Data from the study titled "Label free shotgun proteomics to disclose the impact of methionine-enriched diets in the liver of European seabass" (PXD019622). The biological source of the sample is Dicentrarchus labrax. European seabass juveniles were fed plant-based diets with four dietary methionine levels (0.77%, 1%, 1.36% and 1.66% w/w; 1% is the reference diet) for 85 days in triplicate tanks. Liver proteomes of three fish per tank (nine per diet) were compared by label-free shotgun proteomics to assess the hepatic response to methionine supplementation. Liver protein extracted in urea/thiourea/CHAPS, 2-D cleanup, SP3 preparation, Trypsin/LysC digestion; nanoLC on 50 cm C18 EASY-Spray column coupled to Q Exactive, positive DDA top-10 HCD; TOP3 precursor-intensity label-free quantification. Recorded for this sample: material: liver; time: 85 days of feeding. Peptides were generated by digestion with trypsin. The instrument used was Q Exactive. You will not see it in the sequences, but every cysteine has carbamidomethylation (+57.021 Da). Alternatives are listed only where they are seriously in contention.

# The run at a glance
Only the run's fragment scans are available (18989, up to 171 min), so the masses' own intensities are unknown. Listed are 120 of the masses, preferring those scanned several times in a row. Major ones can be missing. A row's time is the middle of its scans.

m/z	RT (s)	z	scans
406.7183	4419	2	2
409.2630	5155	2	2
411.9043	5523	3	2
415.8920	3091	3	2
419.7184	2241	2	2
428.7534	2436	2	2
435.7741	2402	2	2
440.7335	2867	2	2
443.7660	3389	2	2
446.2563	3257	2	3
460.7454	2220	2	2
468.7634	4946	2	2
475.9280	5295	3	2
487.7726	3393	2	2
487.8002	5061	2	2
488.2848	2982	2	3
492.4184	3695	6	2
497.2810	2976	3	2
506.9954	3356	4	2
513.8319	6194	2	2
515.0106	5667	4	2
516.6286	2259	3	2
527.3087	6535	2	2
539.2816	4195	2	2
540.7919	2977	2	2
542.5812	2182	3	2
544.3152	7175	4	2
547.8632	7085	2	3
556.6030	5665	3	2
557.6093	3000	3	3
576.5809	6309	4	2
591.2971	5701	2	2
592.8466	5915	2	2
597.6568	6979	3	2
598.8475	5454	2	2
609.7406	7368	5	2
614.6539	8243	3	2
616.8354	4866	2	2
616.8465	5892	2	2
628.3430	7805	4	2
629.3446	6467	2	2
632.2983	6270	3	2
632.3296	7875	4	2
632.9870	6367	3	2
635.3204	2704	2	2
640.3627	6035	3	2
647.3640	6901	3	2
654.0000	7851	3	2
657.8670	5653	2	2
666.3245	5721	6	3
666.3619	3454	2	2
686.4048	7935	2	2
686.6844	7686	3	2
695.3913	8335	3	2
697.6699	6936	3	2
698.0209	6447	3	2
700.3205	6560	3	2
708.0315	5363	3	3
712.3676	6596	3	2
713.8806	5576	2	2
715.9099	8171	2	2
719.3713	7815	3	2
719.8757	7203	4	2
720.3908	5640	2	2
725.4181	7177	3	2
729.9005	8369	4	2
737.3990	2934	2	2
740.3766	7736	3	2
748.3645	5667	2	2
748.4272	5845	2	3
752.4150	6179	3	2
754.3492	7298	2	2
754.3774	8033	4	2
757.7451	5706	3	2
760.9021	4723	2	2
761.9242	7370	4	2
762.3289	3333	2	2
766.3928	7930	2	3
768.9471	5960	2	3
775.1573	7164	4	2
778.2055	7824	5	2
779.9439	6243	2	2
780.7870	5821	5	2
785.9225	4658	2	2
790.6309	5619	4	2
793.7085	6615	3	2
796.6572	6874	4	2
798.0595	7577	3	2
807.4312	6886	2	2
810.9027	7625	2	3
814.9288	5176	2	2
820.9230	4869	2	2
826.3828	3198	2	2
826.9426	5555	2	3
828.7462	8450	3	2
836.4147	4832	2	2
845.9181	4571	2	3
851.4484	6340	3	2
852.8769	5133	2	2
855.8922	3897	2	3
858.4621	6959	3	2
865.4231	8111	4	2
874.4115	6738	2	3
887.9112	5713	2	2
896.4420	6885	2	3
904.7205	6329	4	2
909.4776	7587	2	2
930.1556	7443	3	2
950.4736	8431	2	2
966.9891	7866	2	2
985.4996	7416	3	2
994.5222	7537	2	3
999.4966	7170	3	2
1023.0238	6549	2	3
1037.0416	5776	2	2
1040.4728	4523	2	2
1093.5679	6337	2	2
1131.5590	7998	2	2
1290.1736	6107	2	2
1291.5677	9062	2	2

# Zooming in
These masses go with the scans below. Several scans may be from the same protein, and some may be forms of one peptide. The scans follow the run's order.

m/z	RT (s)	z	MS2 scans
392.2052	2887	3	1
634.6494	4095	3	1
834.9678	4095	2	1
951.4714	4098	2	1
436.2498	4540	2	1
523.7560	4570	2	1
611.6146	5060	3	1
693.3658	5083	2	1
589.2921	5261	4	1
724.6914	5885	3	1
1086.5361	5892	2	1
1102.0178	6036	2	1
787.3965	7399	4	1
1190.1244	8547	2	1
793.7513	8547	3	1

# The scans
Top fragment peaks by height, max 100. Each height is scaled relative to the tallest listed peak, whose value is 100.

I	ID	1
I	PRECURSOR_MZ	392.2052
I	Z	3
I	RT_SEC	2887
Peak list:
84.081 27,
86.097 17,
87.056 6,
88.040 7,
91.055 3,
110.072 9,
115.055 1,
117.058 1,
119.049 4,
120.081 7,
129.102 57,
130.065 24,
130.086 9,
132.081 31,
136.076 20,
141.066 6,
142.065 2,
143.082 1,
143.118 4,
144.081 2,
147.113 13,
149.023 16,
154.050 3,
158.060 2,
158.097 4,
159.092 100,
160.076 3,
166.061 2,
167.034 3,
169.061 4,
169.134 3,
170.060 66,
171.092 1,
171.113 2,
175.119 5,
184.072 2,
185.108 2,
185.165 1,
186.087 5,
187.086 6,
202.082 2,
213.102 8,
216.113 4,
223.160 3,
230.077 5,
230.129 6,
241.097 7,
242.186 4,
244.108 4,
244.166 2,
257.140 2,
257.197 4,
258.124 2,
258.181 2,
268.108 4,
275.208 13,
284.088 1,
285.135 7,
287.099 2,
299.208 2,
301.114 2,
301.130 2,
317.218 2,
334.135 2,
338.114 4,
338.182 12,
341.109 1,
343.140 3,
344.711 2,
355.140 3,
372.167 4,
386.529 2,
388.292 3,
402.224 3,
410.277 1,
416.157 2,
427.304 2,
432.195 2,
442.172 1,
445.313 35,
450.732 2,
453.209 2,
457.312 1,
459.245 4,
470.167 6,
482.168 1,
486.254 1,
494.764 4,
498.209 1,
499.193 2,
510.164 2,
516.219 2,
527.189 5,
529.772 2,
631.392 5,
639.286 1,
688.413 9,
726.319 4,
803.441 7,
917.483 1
Assignment: WANDGWGLKK (0.99)
Fragment matches: 147.113 -> y(1), 275.208 -> y(2), 388.292 -> y(3), 445.313 -> y(4), 223.160 -> y(4)^2, 631.392 -> y(5), 688.413 -> y(6), 344.711 -> y(6)^2, 803.441 -> y(7), 402.224 -> y(7)^2, 917.483 -> y(8), 459.245 -> y(8)^2, 494.764 -> y(9)^2, 258.124 -> b(2), 372.167 -> b(3), 129.102 -> y(1)-H2O, 130.086 -> y(1)-NH3, 257.197 -> y(2)-H2O, 258.181 -> y(2)-NH3, 427.304 -> y(4)-H2O, 450.732 -> y(8)-NH3^2, 486.254 -> y(9)-NH3^2, 355.140 -> b(3)-NH3, 470.167 -> b(4)-NH3, 527.189 -> b(5)-NH3, 230.129 -> a(2), 386.529 -> p-NH3^3, 287.099 -> int NDG, 299.208 -> int GLK, 301.114 -> int AND, 301.130 -> int GWG, 416.157 -> int DGWG, 84.081 -> imm. K-NH3, 86.097 -> imm. L/I, 87.056 -> imm. N, 88.040 -> imm. D, 159.092 -> imm. W

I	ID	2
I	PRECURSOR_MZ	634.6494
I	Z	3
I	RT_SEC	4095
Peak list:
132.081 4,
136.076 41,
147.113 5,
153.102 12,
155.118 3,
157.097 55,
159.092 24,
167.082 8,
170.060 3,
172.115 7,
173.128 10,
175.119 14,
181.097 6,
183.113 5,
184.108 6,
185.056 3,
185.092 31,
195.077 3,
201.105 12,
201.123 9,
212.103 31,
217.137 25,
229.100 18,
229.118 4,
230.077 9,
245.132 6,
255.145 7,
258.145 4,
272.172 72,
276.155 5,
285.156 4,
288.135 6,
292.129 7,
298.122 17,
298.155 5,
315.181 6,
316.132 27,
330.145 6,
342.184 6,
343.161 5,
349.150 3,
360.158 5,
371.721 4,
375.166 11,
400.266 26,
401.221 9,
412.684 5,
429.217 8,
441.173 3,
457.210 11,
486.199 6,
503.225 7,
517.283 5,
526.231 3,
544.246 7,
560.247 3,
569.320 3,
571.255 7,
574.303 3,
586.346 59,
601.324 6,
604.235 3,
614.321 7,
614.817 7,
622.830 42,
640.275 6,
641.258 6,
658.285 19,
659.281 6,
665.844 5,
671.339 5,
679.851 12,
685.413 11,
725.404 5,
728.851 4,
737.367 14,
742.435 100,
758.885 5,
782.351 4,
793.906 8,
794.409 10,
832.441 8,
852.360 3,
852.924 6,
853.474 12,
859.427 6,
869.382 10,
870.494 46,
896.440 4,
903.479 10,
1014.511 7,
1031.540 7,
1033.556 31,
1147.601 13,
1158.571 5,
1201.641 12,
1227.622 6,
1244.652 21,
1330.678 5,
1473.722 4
Assignment: SPMIDNPNYQGVWKPR (0.98)
Fragment matches: 175.119 -> y(1), 272.172 -> y(2), 400.266 -> y(3), 586.346 -> y(4), 685.413 -> y(5), 742.435 -> y(6), 371.721 -> y(6)^2, 870.494 -> y(7), 1033.556 -> y(8), 517.283 -> y(8)^2, 1147.601 -> y(9), 574.303 -> y(9)^2, 1244.652 -> y(10), 622.830 -> y(10)^2, 679.851 -> y(11)^2, 1473.722 -> y(12), 737.367 -> y(12)^2, 793.906 -> y(13)^2, 859.427 -> y(14)^2, 185.092 -> b(2), 316.132 -> b(3), 429.217 -> b(4), 544.246 -> b(5), 658.285 -> b(6), 869.382 -> b(8), 255.145 -> y(2)-NH3, 569.320 -> y(4)-NH3, 725.404 -> y(6)-NH3, 853.474 -> y(7)-NH3, 1227.622 -> y(10)-NH3, 614.321 -> y(10)-NH3^2, 671.339 -> y(11)-NH3^2, 728.851 -> y(12)-NH3^2, 167.082 -> b(2)-H2O, 298.122 -> b(3)-H2O, 526.231 -> b(5)-H2O, 640.275 -> b(6)-H2O, 641.258 -> b(6)-NH3, 852.360 -> b(8)-NH3, 157.097 -> a(2), 288.135 -> a(3), 401.221 -> a(4), 184.108 -> int NP-CO, 201.105 -> int PM-CO, 201.123 -> int ID-CO, 212.103 -> int NP, 217.137 -> int MI-CO, 229.100 -> int PM, 229.118 -> int ID, 230.077 -> int DN, 245.132 -> int MI, 285.156 -> int QGV, 292.129 -> int YQ, 315.181 -> int WK, 342.184 -> int PMI, 343.161 -> int IDN, 349.150 -> int YQG, 360.158 -> int MID, 375.166 -> int PNY, 441.173 -> int DNPN, 457.210 -> int PMID, 503.225 -> int PNYQ, 560.247 -> int PNYQG, 571.255 -> int PMIDN, 136.076 -> imm. Y, 159.092 -> imm. W, 614.817 -> y(10)-NH3^2 iso1, 794.409 -> y(13)^2 iso1

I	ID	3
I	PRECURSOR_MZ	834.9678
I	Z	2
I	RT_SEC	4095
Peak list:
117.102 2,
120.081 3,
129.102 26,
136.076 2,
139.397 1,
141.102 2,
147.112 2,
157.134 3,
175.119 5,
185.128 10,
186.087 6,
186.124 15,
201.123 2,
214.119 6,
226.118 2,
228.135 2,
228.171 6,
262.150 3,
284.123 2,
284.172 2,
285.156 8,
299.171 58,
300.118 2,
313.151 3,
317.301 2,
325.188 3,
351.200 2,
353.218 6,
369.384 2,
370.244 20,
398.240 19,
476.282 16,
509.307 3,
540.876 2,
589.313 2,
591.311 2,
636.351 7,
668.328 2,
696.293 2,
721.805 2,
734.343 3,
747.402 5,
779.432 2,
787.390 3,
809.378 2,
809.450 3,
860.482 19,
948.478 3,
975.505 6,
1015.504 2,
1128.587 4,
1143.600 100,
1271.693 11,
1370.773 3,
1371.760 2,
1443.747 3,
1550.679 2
Assignment: IANVKPADLGVDITSR (0.99)
Fragment matches: 175.119 -> y(1), 262.150 -> y(2), 476.282 -> y(4), 591.311 -> y(5), 747.402 -> y(7), 860.482 -> y(8), 975.505 -> y(9), 1143.600 -> y(11), 1271.693 -> y(12), 636.351 -> y(12)^2, 1370.773 -> y(13), 185.128 -> b(2), 299.171 -> b(3), 398.240 -> b(4), 809.450 -> b(8), 509.307 -> b(5)-NH3, 157.134 -> a(2), 370.244 -> a(4), 186.087 -> int AN, 186.124 -> int NV-CO, 214.119 -> int NV, 228.171 -> int VK, 284.123 -> int PAD, 285.156 -> int ANV

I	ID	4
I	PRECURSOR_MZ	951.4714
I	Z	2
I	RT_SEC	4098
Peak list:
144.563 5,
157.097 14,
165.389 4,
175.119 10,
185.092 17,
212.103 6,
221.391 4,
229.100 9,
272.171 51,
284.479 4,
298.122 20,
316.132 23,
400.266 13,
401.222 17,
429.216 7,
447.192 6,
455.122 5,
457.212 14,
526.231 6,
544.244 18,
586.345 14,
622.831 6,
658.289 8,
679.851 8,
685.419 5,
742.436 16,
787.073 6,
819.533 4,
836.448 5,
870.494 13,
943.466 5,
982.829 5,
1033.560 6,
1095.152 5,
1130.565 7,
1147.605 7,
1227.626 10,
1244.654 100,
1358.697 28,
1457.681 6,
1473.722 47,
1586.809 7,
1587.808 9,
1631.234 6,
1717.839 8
The same neutral mass as scan 2, in a different charge state and at about the same time. Recurring here: that scan's y(6), y(7), y(8), y(9), y(10), y(10)^2, y(11)^2 and y(12).
Assignment: SPMIDNPNYQGVWKPR (0.99)
Fragment matches: 175.119 -> y(1), 272.171 -> y(2), 400.266 -> y(3), 586.345 -> y(4), 685.419 -> y(5), 742.436 -> y(6), 870.494 -> y(7), 1033.560 -> y(8), 1147.605 -> y(9), 1244.654 -> y(10), 622.831 -> y(10)^2, 1358.697 -> y(11), 679.851 -> y(11)^2, 1473.722 -> y(12), 1586.809 -> y(13), 1717.839 -> y(14), 185.092 -> b(2), 316.132 -> b(3), 429.216 -> b(4), 544.244 -> b(5), 658.289 -> b(6), 1130.565 -> y(9)-NH3, 1227.626 -> y(10)-NH3, 298.122 -> b(3)-H2O, 526.231 -> b(5)-H2O, 157.097 -> a(2), 401.222 -> a(4), 212.103 -> int NP, 229.100 -> int PM, 457.212 -> int PMID, 1587.808 -> y(13) iso1

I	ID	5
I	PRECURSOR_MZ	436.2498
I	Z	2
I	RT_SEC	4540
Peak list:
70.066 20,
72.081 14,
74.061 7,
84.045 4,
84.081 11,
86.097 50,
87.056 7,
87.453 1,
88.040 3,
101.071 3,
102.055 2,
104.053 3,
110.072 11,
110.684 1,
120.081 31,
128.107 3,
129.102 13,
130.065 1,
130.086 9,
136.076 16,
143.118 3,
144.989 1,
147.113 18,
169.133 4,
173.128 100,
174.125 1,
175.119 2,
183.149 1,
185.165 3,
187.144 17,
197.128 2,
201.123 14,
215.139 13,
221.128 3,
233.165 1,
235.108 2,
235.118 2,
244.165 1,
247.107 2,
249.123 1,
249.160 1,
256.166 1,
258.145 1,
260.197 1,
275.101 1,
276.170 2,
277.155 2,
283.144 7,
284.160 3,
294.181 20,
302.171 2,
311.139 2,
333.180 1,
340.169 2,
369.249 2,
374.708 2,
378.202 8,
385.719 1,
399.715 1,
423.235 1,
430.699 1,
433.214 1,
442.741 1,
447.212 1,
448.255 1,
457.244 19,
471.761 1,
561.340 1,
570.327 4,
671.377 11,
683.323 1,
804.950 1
Assignment: SLTIYFK (0.99)
Fragment matches: 147.113 -> y(1), 294.181 -> y(2), 457.244 -> y(3), 570.327 -> y(4), 671.377 -> y(5), 201.123 -> b(2), 302.171 -> b(3), 129.102 -> y(1)-H2O, 130.086 -> y(1)-NH3, 276.170 -> y(2)-H2O, 277.155 -> y(2)-NH3, 284.160 -> b(3)-H2O, 173.128 -> a(2), 187.144 -> int LT-CO, 197.128 -> int LT-H2O, 215.139 -> int LT, 283.144 -> int YF-CO, 311.139 -> int YF, 378.202 -> int TIY, 74.061 -> imm. T, 84.081 -> imm. K-NH3, 86.097 -> imm. L/I, 120.081 -> imm. F, 136.076 -> imm. Y

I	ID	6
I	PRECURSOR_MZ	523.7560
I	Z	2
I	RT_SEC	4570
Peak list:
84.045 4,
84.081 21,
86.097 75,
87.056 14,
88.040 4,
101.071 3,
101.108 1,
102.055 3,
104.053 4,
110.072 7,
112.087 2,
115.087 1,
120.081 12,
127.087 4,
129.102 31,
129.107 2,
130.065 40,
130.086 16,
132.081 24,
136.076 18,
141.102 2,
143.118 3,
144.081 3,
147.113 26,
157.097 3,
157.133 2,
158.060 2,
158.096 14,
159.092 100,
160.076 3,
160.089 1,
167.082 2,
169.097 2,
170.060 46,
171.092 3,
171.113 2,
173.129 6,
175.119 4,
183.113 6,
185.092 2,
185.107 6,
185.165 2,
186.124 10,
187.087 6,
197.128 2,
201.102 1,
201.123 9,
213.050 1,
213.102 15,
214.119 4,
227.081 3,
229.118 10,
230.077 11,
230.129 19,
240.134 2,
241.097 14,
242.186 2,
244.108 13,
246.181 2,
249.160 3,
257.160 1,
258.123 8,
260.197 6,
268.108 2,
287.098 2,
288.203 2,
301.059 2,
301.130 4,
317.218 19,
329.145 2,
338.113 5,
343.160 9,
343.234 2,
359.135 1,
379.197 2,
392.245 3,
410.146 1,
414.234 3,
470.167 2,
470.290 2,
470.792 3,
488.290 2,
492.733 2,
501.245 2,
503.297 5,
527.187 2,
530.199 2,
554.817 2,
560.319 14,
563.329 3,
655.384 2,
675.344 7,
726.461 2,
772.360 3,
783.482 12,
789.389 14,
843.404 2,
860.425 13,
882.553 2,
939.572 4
Relative to scan 1, this peptide measures about 128.10 Da lighter. The peaks in common include that scan's b(2) and y(1). Moved by the same mass: that scan's y(3) to 260.197 (y(2) here), y(4) to 317.218 (y(3) here), y(5) to 503.297 (y(4) here), y(6) to 560.319 (y(5) here), y(7) to 675.344 (y(6) here).
Assignment: WANDGWGLK (0.99)
Fragment matches: 147.113 -> y(1), 260.197 -> y(2), 317.218 -> y(3), 503.297 -> y(4), 560.319 -> y(5), 675.344 -> y(6), 789.389 -> y(7), 860.425 -> y(8), 258.123 -> b(2), 129.102 -> y(1)-H2O, 130.086 -> y(1)-NH3, 242.186 -> y(2)-H2O, 772.360 -> y(7)-NH3, 843.404 -> y(8)-NH3, 470.167 -> b(4)-NH3, 527.187 -> b(5)-NH3, 230.129 -> a(2), 287.098 -> int NDG, 301.130 -> int GWG, 359.135 -> int DGW, 84.081 -> imm. K-NH3, 86.097 -> imm. L/I, 87.056 -> imm. N, 88.040 -> imm. D, 101.108 -> imm. K, 159.092 -> imm. W

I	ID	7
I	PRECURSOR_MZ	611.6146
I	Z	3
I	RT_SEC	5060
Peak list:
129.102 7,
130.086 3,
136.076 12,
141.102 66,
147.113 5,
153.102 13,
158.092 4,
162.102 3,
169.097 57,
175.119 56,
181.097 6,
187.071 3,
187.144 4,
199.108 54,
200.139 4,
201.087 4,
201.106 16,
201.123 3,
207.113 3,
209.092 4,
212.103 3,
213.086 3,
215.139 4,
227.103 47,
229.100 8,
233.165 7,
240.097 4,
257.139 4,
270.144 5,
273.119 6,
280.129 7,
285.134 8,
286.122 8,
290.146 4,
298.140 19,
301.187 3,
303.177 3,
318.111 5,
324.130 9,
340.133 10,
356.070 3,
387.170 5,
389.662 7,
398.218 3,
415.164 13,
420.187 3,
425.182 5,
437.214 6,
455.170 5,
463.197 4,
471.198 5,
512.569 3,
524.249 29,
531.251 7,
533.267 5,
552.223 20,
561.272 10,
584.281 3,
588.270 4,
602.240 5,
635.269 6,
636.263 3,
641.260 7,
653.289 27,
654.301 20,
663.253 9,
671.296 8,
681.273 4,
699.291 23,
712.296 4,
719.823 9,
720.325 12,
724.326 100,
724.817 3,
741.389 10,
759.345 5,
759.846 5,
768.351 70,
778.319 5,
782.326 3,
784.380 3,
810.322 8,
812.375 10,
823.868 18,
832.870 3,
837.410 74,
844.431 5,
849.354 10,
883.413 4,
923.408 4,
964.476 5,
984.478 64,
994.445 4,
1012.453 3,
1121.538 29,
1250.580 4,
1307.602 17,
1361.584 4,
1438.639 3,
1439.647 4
Assignment: APEPMGEHFIAESFDR (0.99)
Fragment matches: 175.119 -> y(1), 290.146 -> y(2), 437.214 -> y(3), 524.249 -> y(4), 653.289 -> y(5), 724.326 -> y(6), 837.410 -> y(7), 984.478 -> y(8), 1121.538 -> y(9), 561.272 -> y(9)^2, 1250.580 -> y(10), 1307.602 -> y(11), 654.301 -> y(11)^2, 1438.639 -> y(12), 719.823 -> y(12)^2, 768.351 -> y(13)^2, 512.569 -> y(13)^3, 832.870 -> y(14)^2, 169.097 -> b(2), 298.140 -> b(3), 712.296 -> b(7), 849.354 -> b(8), 425.182 -> b(8)^2, 158.092 -> y(1)-NH3, 273.119 -> y(2)-NH3, 420.187 -> y(3)-NH3, 636.263 -> y(5)-NH3, 759.345 -> y(13)-H2O^2, 823.868 -> y(14)-H2O^2, 280.129 -> b(3)-H2O, 141.102 -> a(2), 270.144 -> a(3), 187.071 -> int GE, 199.108 -> int PE-CO, 201.087 -> int AE, 201.106 -> int PM-CO, 209.092 -> int PE-H2O, 227.103 -> int PE, 229.100 -> int PM, 257.139 -> int HF-CO, 285.134 -> int HF, 286.122 -> int PMG, 318.111 -> int MGE, 324.130 -> int GEH, 398.218 -> int HFI, 415.164 -> int EPMG, 455.170 -> int MGEH, 471.198 -> int GEHF, 552.223 -> int PMGEH, 641.260 -> int PEPMGE, 699.291 -> int PMGEHF, 720.325 -> y(12)^2 iso1, 759.846 -> y(13)-H2O^2 iso1, 1439.647 -> y(12) iso1

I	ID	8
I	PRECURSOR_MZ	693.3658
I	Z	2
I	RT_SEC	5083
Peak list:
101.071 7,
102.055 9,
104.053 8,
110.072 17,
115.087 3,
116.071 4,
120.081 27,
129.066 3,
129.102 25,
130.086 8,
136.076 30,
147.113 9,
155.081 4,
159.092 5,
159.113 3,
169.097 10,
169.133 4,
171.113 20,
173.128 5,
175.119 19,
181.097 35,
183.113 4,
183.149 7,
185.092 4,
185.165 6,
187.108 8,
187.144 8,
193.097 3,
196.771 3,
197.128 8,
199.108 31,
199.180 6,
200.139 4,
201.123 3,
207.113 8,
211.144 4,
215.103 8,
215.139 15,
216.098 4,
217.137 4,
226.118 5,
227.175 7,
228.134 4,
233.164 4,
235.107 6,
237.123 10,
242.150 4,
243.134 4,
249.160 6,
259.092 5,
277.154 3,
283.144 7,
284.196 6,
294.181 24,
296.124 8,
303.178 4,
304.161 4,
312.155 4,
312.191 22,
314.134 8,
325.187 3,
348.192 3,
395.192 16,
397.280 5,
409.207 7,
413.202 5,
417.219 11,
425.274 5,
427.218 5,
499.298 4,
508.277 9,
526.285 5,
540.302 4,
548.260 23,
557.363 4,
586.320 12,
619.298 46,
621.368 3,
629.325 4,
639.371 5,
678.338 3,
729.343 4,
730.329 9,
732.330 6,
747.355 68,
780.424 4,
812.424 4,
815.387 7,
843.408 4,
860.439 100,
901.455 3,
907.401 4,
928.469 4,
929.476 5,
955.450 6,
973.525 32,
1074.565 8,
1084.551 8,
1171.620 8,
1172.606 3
Assignment: VDPTILQAMNQR (0.99)
Fragment matches: 175.119 -> y(1), 303.178 -> y(2), 417.219 -> y(3), 548.260 -> y(4), 619.298 -> y(5), 747.355 -> y(6), 860.439 -> y(7), 973.525 -> y(8), 1074.565 -> y(9), 1171.620 -> y(10), 586.320 -> y(10)^2, 215.103 -> b(2), 312.155 -> b(3), 413.202 -> b(4), 526.285 -> b(5), 639.371 -> b(6), 730.329 -> y(6)-NH3, 843.408 -> y(7)-NH3, 395.192 -> b(4)-H2O, 508.277 -> b(5)-H2O, 187.108 -> a(2), 171.113 -> int PT-CO, 181.097 -> int PT-H2O, 187.144 -> int TI-CO, 197.128 -> int TI-H2O, 199.108 -> int PT, 199.180 -> int IL-CO, 215.139 -> int TI, 227.175 -> int IL, 242.150 -> int LQ, 294.181 -> int PTI-H2O, 296.124 -> int DPT-H2O, 312.191 -> int PTI, 314.134 -> int DPT, 425.274 -> int PTIL, 427.218 -> int DPTI, 101.071 -> imm. Q, 104.053 -> imm. M

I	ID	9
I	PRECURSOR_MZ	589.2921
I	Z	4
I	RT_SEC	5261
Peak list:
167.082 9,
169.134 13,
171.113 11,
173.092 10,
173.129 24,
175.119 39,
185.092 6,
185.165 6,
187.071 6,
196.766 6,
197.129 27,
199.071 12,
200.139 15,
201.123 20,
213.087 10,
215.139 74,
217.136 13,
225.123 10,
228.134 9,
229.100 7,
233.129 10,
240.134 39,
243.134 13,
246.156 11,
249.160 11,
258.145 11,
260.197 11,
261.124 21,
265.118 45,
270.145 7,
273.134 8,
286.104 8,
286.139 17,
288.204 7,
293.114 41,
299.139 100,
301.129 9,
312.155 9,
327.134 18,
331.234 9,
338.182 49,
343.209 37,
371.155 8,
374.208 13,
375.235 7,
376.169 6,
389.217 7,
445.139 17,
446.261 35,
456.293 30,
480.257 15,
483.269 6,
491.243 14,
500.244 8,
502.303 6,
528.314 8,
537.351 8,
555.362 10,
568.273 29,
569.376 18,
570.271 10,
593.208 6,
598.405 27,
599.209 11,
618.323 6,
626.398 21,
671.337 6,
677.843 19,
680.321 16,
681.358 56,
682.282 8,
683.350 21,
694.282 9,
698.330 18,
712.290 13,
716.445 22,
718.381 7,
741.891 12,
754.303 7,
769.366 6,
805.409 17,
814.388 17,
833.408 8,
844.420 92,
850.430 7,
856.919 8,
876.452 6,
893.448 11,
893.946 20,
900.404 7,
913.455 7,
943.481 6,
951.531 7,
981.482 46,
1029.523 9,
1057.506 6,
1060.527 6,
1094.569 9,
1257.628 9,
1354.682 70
Assignment: YYEISSEKPYIHYLTEYR (0.90)
Fragment matches: 175.119 -> y(1), 338.182 -> y(2), 568.273 -> y(4), 681.358 -> y(5), 844.420 -> y(6), 981.482 -> y(7), 491.243 -> y(7)^2, 1094.569 -> y(8), 1257.628 -> y(9), 1354.682 -> y(10), 677.843 -> y(10)^2, 741.891 -> y(11)^2, 893.448 -> y(14)^2, 327.134 -> b(2), 893.946 -> b(14)^2, 299.139 -> a(2), 374.208 -> int PYI, 389.217 -> int KPY, 502.303 -> int KPYI

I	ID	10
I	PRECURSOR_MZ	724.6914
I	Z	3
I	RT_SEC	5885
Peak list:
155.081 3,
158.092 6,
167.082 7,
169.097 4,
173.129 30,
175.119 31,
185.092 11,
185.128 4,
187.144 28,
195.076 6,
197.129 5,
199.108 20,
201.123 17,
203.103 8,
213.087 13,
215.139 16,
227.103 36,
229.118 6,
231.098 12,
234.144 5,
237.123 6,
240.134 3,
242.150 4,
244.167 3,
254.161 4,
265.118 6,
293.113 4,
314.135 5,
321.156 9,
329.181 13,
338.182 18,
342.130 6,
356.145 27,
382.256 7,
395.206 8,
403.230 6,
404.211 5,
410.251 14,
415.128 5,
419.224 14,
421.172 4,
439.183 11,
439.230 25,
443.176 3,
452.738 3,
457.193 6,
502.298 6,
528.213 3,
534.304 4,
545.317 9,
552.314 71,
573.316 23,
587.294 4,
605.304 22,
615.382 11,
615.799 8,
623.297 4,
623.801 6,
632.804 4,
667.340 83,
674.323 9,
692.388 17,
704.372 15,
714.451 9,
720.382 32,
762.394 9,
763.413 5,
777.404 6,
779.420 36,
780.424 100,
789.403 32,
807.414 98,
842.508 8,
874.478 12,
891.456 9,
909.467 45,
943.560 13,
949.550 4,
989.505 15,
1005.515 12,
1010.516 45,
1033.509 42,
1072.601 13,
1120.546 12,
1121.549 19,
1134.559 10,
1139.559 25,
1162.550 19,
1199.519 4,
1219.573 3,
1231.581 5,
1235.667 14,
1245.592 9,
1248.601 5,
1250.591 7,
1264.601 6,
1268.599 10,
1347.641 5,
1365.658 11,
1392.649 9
Assignment: RPGVYFSPEETELDLTYR (0.99)
Fragment matches: 175.119 -> y(1), 338.182 -> y(2), 439.230 -> y(3), 552.314 -> y(4), 667.340 -> y(5), 780.424 -> y(6), 909.467 -> y(7), 1010.516 -> y(8), 1139.559 -> y(9), 1268.599 -> y(10), 1365.658 -> y(11), 254.161 -> b(2), 410.251 -> b(4), 573.316 -> b(5), 720.382 -> b(6), 807.414 -> b(7), 404.211 -> b(7)^2, 452.738 -> b(8)^2, 1033.509 -> b(9), 1162.550 -> b(10), 1392.649 -> b(12), 158.092 -> y(1)-NH3, 321.156 -> y(2)-NH3, 534.304 -> y(4)-H2O, 891.456 -> y(7)-H2O, 1121.549 -> y(9)-H2O, 1250.591 -> y(10)-H2O, 1347.641 -> y(11)-H2O, 674.323 -> y(11)-H2O^2, 789.403 -> b(7)-H2O, 395.206 -> b(7)-H2O^2, 1245.592 -> b(11)-H2O, 623.297 -> b(11)-H2O^2, 382.256 -> a(4), 545.317 -> a(5), 692.388 -> a(6), 779.420 -> a(7), 1005.515 -> a(9), 1134.559 -> a(10), 155.081 -> int PG, 167.082 -> int SP-H2O, 185.092 -> int SP, 187.144 -> int LT-CO, 197.129 -> int LT-H2O, 199.108 -> int PE-CO, 203.103 -> int ET-CO, 213.087 -> int ET-H2O, 215.139 -> int LT, 227.103 -> int PE, 229.118 -> int LD, 231.098 -> int ET, 237.123 -> int TY-CO, 265.118 -> int TY, 314.135 -> int SPE, 356.145 -> int PEE, 443.176 -> int SPEE, 457.193 -> int PEET, 623.801 -> b(11)-H2O^2 iso1
Probable second peptide in the scan: SIQMDGLVWGQSK, charge 2, m/z 724.86; its peaks: 201.123 -> b(2), 234.144 -> y(2), 329.181 -> b(3), 419.224 -> y(4), 605.304 -> y(5), 704.372 -> y(6), 874.478 -> y(8), 989.505 -> y(9), 1120.546 -> y(10), 1248.601 -> y(11)

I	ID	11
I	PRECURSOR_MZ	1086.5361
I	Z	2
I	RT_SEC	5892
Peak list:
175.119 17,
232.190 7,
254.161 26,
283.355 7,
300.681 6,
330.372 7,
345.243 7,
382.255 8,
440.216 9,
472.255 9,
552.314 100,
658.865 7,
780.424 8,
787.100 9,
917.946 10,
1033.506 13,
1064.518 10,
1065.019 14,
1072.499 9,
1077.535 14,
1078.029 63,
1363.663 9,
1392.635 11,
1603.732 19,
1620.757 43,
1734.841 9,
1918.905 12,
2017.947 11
Same neutral mass as scan 10, in a different charge state and at about the same time. Recurring here: scan 10's b(2), b(9), b(12), y(1), y(4) and y(6).
Assignment: RPGVYFSPEETELDLTYR (0.90)
Fragment matches: 175.119 -> y(1), 552.314 -> y(4), 780.424 -> y(6), 1918.905 -> y(16), 254.161 -> b(2), 1033.506 -> b(9), 1392.635 -> b(12), 1620.757 -> b(14), 917.946 -> b(16)^2, 1603.732 -> b(14)-NH3, 1077.535 -> p-H2O^2, 1078.029 -> p-NH3^2

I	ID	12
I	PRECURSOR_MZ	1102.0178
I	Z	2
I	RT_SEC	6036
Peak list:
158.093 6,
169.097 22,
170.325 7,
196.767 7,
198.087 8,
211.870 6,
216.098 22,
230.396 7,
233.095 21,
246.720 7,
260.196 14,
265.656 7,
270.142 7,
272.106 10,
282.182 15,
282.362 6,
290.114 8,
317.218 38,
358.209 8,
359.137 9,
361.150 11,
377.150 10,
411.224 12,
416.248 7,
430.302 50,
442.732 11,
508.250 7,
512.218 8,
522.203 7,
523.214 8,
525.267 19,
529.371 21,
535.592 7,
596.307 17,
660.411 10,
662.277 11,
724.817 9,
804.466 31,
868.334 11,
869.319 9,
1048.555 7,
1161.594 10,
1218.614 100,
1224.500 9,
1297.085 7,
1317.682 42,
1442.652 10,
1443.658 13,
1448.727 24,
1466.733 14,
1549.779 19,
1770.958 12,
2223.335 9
Assignment: MTGSYNTMVGNNEGSMVLGLK (0.99)
Fragment matches: 260.196 -> y(2), 317.218 -> y(3), 430.302 -> y(4), 529.371 -> y(5), 660.411 -> y(6), 804.466 -> y(8), 1161.594 -> y(11), 1218.614 -> y(12), 1317.682 -> y(13), 1448.727 -> y(14), 1549.779 -> y(15), 233.095 -> b(2), 290.114 -> b(3), 377.150 -> b(4), 272.106 -> b(3)-H2O, 359.137 -> b(4)-H2O, 522.203 -> b(5)-H2O, 868.334 -> b(8)-H2O, 869.319 -> b(8)-NH3, 198.087 -> int NT-H2O, 216.098 -> int NT

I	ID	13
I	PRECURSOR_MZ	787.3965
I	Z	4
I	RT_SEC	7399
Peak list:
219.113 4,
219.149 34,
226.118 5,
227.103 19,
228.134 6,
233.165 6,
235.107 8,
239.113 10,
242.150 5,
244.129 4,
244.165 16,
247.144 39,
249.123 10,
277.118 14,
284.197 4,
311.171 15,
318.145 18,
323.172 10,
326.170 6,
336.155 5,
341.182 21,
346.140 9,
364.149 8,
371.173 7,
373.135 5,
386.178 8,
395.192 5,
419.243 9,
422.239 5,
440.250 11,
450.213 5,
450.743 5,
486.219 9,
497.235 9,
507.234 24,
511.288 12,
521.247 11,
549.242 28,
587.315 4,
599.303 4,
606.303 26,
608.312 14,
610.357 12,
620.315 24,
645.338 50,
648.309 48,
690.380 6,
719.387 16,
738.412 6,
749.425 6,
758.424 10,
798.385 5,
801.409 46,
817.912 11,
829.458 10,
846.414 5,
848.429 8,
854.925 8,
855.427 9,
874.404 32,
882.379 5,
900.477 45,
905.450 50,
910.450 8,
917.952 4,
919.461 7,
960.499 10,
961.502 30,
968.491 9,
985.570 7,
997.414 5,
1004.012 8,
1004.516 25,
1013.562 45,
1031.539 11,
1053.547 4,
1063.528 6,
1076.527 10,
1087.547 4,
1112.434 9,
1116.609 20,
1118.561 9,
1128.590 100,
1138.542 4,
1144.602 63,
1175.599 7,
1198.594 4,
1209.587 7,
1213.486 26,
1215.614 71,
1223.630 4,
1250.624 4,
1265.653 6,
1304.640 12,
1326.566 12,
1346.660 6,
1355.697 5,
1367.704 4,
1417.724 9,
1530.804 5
Assignment: RDNYVPEVSALDQELIEVDPDTKEMLK (0.99)
Fragment matches: 749.425 -> y(6), 961.502 -> y(8), 1076.527 -> y(9), 1175.599 -> y(10), 1304.640 -> y(11), 1417.724 -> y(12), 1530.804 -> y(13), 1087.547 -> y(19)^2, 801.409 -> y(21)^3, 386.178 -> b(3), 549.242 -> b(4), 648.309 -> b(5), 874.404 -> b(7), 521.247 -> a(4), 620.315 -> a(5), 846.414 -> a(7), 326.170 -> int VPE, 373.135 -> int DQE, 486.219 -> int LDQE
Probable second peptide in the scan: VFITDDFNDMMPK, charge 2, m/z 786.86; its peaks: 244.165 -> y(2), 247.144 -> b(2), 882.379 -> y(7), 997.414 -> y(8), 1112.434 -> y(9), 1213.486 -> y(10), 1326.566 -> y(11)

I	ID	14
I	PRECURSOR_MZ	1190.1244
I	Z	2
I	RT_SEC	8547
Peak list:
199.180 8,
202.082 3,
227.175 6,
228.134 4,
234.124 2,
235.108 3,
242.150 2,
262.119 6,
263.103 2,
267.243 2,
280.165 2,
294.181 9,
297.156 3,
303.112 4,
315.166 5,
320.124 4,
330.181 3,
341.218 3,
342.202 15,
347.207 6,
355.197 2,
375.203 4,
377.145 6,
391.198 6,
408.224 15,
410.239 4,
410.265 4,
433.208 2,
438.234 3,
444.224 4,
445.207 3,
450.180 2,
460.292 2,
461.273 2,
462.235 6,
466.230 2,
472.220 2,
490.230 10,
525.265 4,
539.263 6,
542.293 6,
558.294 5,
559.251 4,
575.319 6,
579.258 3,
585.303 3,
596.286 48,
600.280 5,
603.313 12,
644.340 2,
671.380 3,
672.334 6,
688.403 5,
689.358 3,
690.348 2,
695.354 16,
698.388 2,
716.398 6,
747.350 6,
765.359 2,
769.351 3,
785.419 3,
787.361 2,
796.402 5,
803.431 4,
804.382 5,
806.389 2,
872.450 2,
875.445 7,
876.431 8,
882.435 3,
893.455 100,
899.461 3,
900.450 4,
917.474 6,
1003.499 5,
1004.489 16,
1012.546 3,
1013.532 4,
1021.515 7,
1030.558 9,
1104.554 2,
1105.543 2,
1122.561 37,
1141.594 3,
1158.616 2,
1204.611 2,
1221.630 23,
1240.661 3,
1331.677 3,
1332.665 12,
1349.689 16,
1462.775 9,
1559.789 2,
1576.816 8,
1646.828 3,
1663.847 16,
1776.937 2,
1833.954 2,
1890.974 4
Assignment: LLDFGGLSNLQVTQPTVGMNFK (0.99)
Fragment matches: 294.181 -> y(2), 408.224 -> y(3), 539.263 -> y(4), 596.286 -> y(5), 695.354 -> y(6), 796.402 -> y(7), 893.455 -> y(8), 1021.515 -> y(9), 1122.561 -> y(10), 1221.630 -> y(11), 1349.689 -> y(12), 1462.775 -> y(13), 1576.816 -> y(14), 1663.847 -> y(15), 1776.937 -> y(16), 1833.954 -> y(17), 1890.974 -> y(18), 227.175 -> b(2), 342.202 -> b(3), 603.313 -> b(6), 716.398 -> b(7), 803.431 -> b(8), 917.474 -> b(9), 1030.558 -> b(10), 1158.616 -> b(11), 391.198 -> y(3)-NH3, 579.258 -> y(5)-NH3, 875.445 -> y(8)-H2O, 876.431 -> y(8)-NH3, 1003.499 -> y(9)-H2O, 1004.489 -> y(9)-NH3, 1104.554 -> y(10)-H2O, 1105.543 -> y(10)-NH3, 1204.611 -> y(11)-NH3, 1331.677 -> y(12)-H2O, 1332.665 -> y(12)-NH3, 1559.789 -> y(14)-NH3, 1646.828 -> y(15)-NH3, 585.303 -> b(6)-H2O, 698.388 -> b(7)-H2O, 785.419 -> b(8)-H2O, 899.461 -> b(9)-H2O, 900.450 -> b(9)-NH3, 1012.546 -> b(10)-H2O, 1013.532 -> b(10)-NH3, 1141.594 -> b(11)-NH3, 1240.661 -> b(12)-NH3, 199.180 -> a(2), 575.319 -> a(6), 688.403 -> a(7), 202.082 -> int SN, 228.134 -> int NL, 234.124 -> int NF-CO, 235.108 -> int DF-CO, 242.150 -> int LQ, 262.119 -> int NF, 263.103 -> int DF, 297.156 -> int LSN-H2O, 303.112 -> int GMN, 315.166 -> int LSN, 320.124 -> int DFG, 341.218 -> int LQV, 355.197 -> int PTVG, 375.203 -> int FGGL, 377.145 -> int DFGG, 433.208 -> int LDFG, 450.180 -> int GMNF, 600.280 -> int PTVGMN

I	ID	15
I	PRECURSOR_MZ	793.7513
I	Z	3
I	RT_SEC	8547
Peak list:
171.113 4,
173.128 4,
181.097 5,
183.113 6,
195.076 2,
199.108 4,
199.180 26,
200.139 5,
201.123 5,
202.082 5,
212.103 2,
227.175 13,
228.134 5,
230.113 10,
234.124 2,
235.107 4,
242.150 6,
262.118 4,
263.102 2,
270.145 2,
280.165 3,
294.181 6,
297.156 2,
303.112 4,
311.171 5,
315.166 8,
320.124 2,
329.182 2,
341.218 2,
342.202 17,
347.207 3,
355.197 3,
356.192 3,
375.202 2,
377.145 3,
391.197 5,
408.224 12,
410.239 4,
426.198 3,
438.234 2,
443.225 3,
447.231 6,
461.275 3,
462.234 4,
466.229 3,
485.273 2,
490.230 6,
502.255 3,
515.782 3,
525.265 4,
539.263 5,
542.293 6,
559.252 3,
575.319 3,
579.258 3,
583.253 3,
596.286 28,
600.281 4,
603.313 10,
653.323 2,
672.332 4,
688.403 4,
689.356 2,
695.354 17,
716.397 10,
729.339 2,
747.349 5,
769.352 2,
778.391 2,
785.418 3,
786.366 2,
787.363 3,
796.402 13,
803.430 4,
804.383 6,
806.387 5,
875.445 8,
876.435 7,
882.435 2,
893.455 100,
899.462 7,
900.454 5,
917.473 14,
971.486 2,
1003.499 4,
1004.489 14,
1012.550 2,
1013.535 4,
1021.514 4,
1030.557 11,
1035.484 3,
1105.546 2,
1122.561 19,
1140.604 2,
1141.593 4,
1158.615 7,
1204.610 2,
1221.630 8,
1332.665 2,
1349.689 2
Same neutral mass as scan 14, in a different charge state and at about the same time. Recurring here: that scan's y(5), y(6), y(7), y(8), y(9), y(10), y(11) and y(12).
Assignment: LLDFGGLSNLQVTQPTVGMNFK (0.99)
Fragment matches: 294.181 -> y(2), 408.224 -> y(3), 539.263 -> y(4), 596.286 -> y(5), 695.354 -> y(6), 796.402 -> y(7), 893.455 -> y(8), 447.231 -> y(8)^2, 1021.514 -> y(9), 1122.561 -> y(10), 1221.630 -> y(11), 1349.689 -> y(12), 227.175 -> b(2), 342.202 -> b(3), 603.313 -> b(6), 716.397 -> b(7), 803.430 -> b(8), 917.473 -> b(9), 1030.557 -> b(10), 1158.615 -> b(11), 391.197 -> y(3)-NH3, 579.258 -> y(5)-NH3, 778.391 -> y(7)-H2O, 875.445 -> y(8)-H2O, 876.435 -> y(8)-NH3, 1003.499 -> y(9)-H2O, 1004.489 -> y(9)-NH3, 502.255 -> y(9)-H2O^2, 1204.610 -> y(11)-NH3, 1332.665 -> y(12)-NH3, 785.418 -> b(8)-H2O, 899.462 -> b(9)-H2O, 900.454 -> b(9)-NH3, 1012.550 -> b(10)-H2O, 1013.535 -> b(10)-NH3, 1140.604 -> b(11)-H2O, 1141.593 -> b(11)-NH3, 199.180 -> a(2), 575.319 -> a(6), 688.403 -> a(7), 171.113 -> int GL, 173.128 -> int LS-CO, 181.097 -> int PT-H2O, 183.113 -> int LS-H2O, 199.108 -> int PT, 200.139 -> int NL-CO, 201.123 -> int LS, 202.082 -> int SN, 212.103 -> int TQ-H2O, 228.134 -> int NL, 230.113 -> int TQ, 234.124 -> int NF-CO, 235.107 -> int DF-CO, 242.150 -> int LQ, 262.118 -> int NF, 263.102 -> int DF, 297.156 -> int LSN-H2O, 303.112 -> int GMN, 311.171 -> int QVT-H2O, 315.166 -> int LSN, 320.124 -> int DFG, 329.182 -> int QVT, 341.218 -> int LQV, 355.197 -> int PTVG, 356.192 -> int NLQ, 375.202 -> int FGGL, 377.145 -> int DFGG, 443.225 -> int SNLQ, 600.281 -> int PTVGMN

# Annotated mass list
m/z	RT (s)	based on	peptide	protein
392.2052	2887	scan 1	WANDGWGLKK	canx
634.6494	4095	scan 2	SPMIDNPNYQGVWKPR	canx
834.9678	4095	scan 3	IANVKPADLGVDITSR	Electron transfer flavoprotein subunit beta (A0A8C4DI77)
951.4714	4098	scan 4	SPMIDNPNYQGVWKPR	canx
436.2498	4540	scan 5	SLTIYFK	slc16a7
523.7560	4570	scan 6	WANDGWGLK	canx
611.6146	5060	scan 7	APEPMGEHFIAESFDR	canx
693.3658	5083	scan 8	VDPTILQAMNQR	gnsb
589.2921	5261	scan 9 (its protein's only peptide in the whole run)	YYEISSEKPYIHYLTEYR	CORO2A (rests on one peptide)
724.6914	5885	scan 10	RPGVYFSPEETELDLTYR	Glucose-6-phosphate 1-dehydrogenase (A0A8C4I9B1)
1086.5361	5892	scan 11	RPGVYFSPEETELDLTYR	Glucose-6-phosphate 1-dehydrogenase (A0A8C4I9B1)
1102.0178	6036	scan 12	MTGSYNTMVGNNEGSMVLGLK	POTRA domain-containing protein (A0A8C4DSE8)
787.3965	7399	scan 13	RDNYVPEVSALDQELIEVDPDTKEMLK	Small ribosomal subunit protein eS17 (A0A8P4KQ87)
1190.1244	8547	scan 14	LLDFGGLSNLQVTQPTVGMNFK	Small ribosomal subunit protein eS17 (A0A8P4KQ87)
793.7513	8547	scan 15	LLDFGGLSNLQVTQPTVGMNFK	Small ribosomal subunit protein eS17 (A0A8P4KQ87)

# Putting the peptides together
- Scans 1, 2, 4, 6 and 7: 4 peptides of Calnexin (canx, A0A8C4NQV1). These scans cover residues 83-98, 406-421 and 471-480 of its 662 residues.
- Scans 13, 14 and 15: 2 peptides of Small ribosomal subunit protein eS17 (zgc:114188, A0A8P4KQ87). These scans cover residues 81-129 of its 134 residues.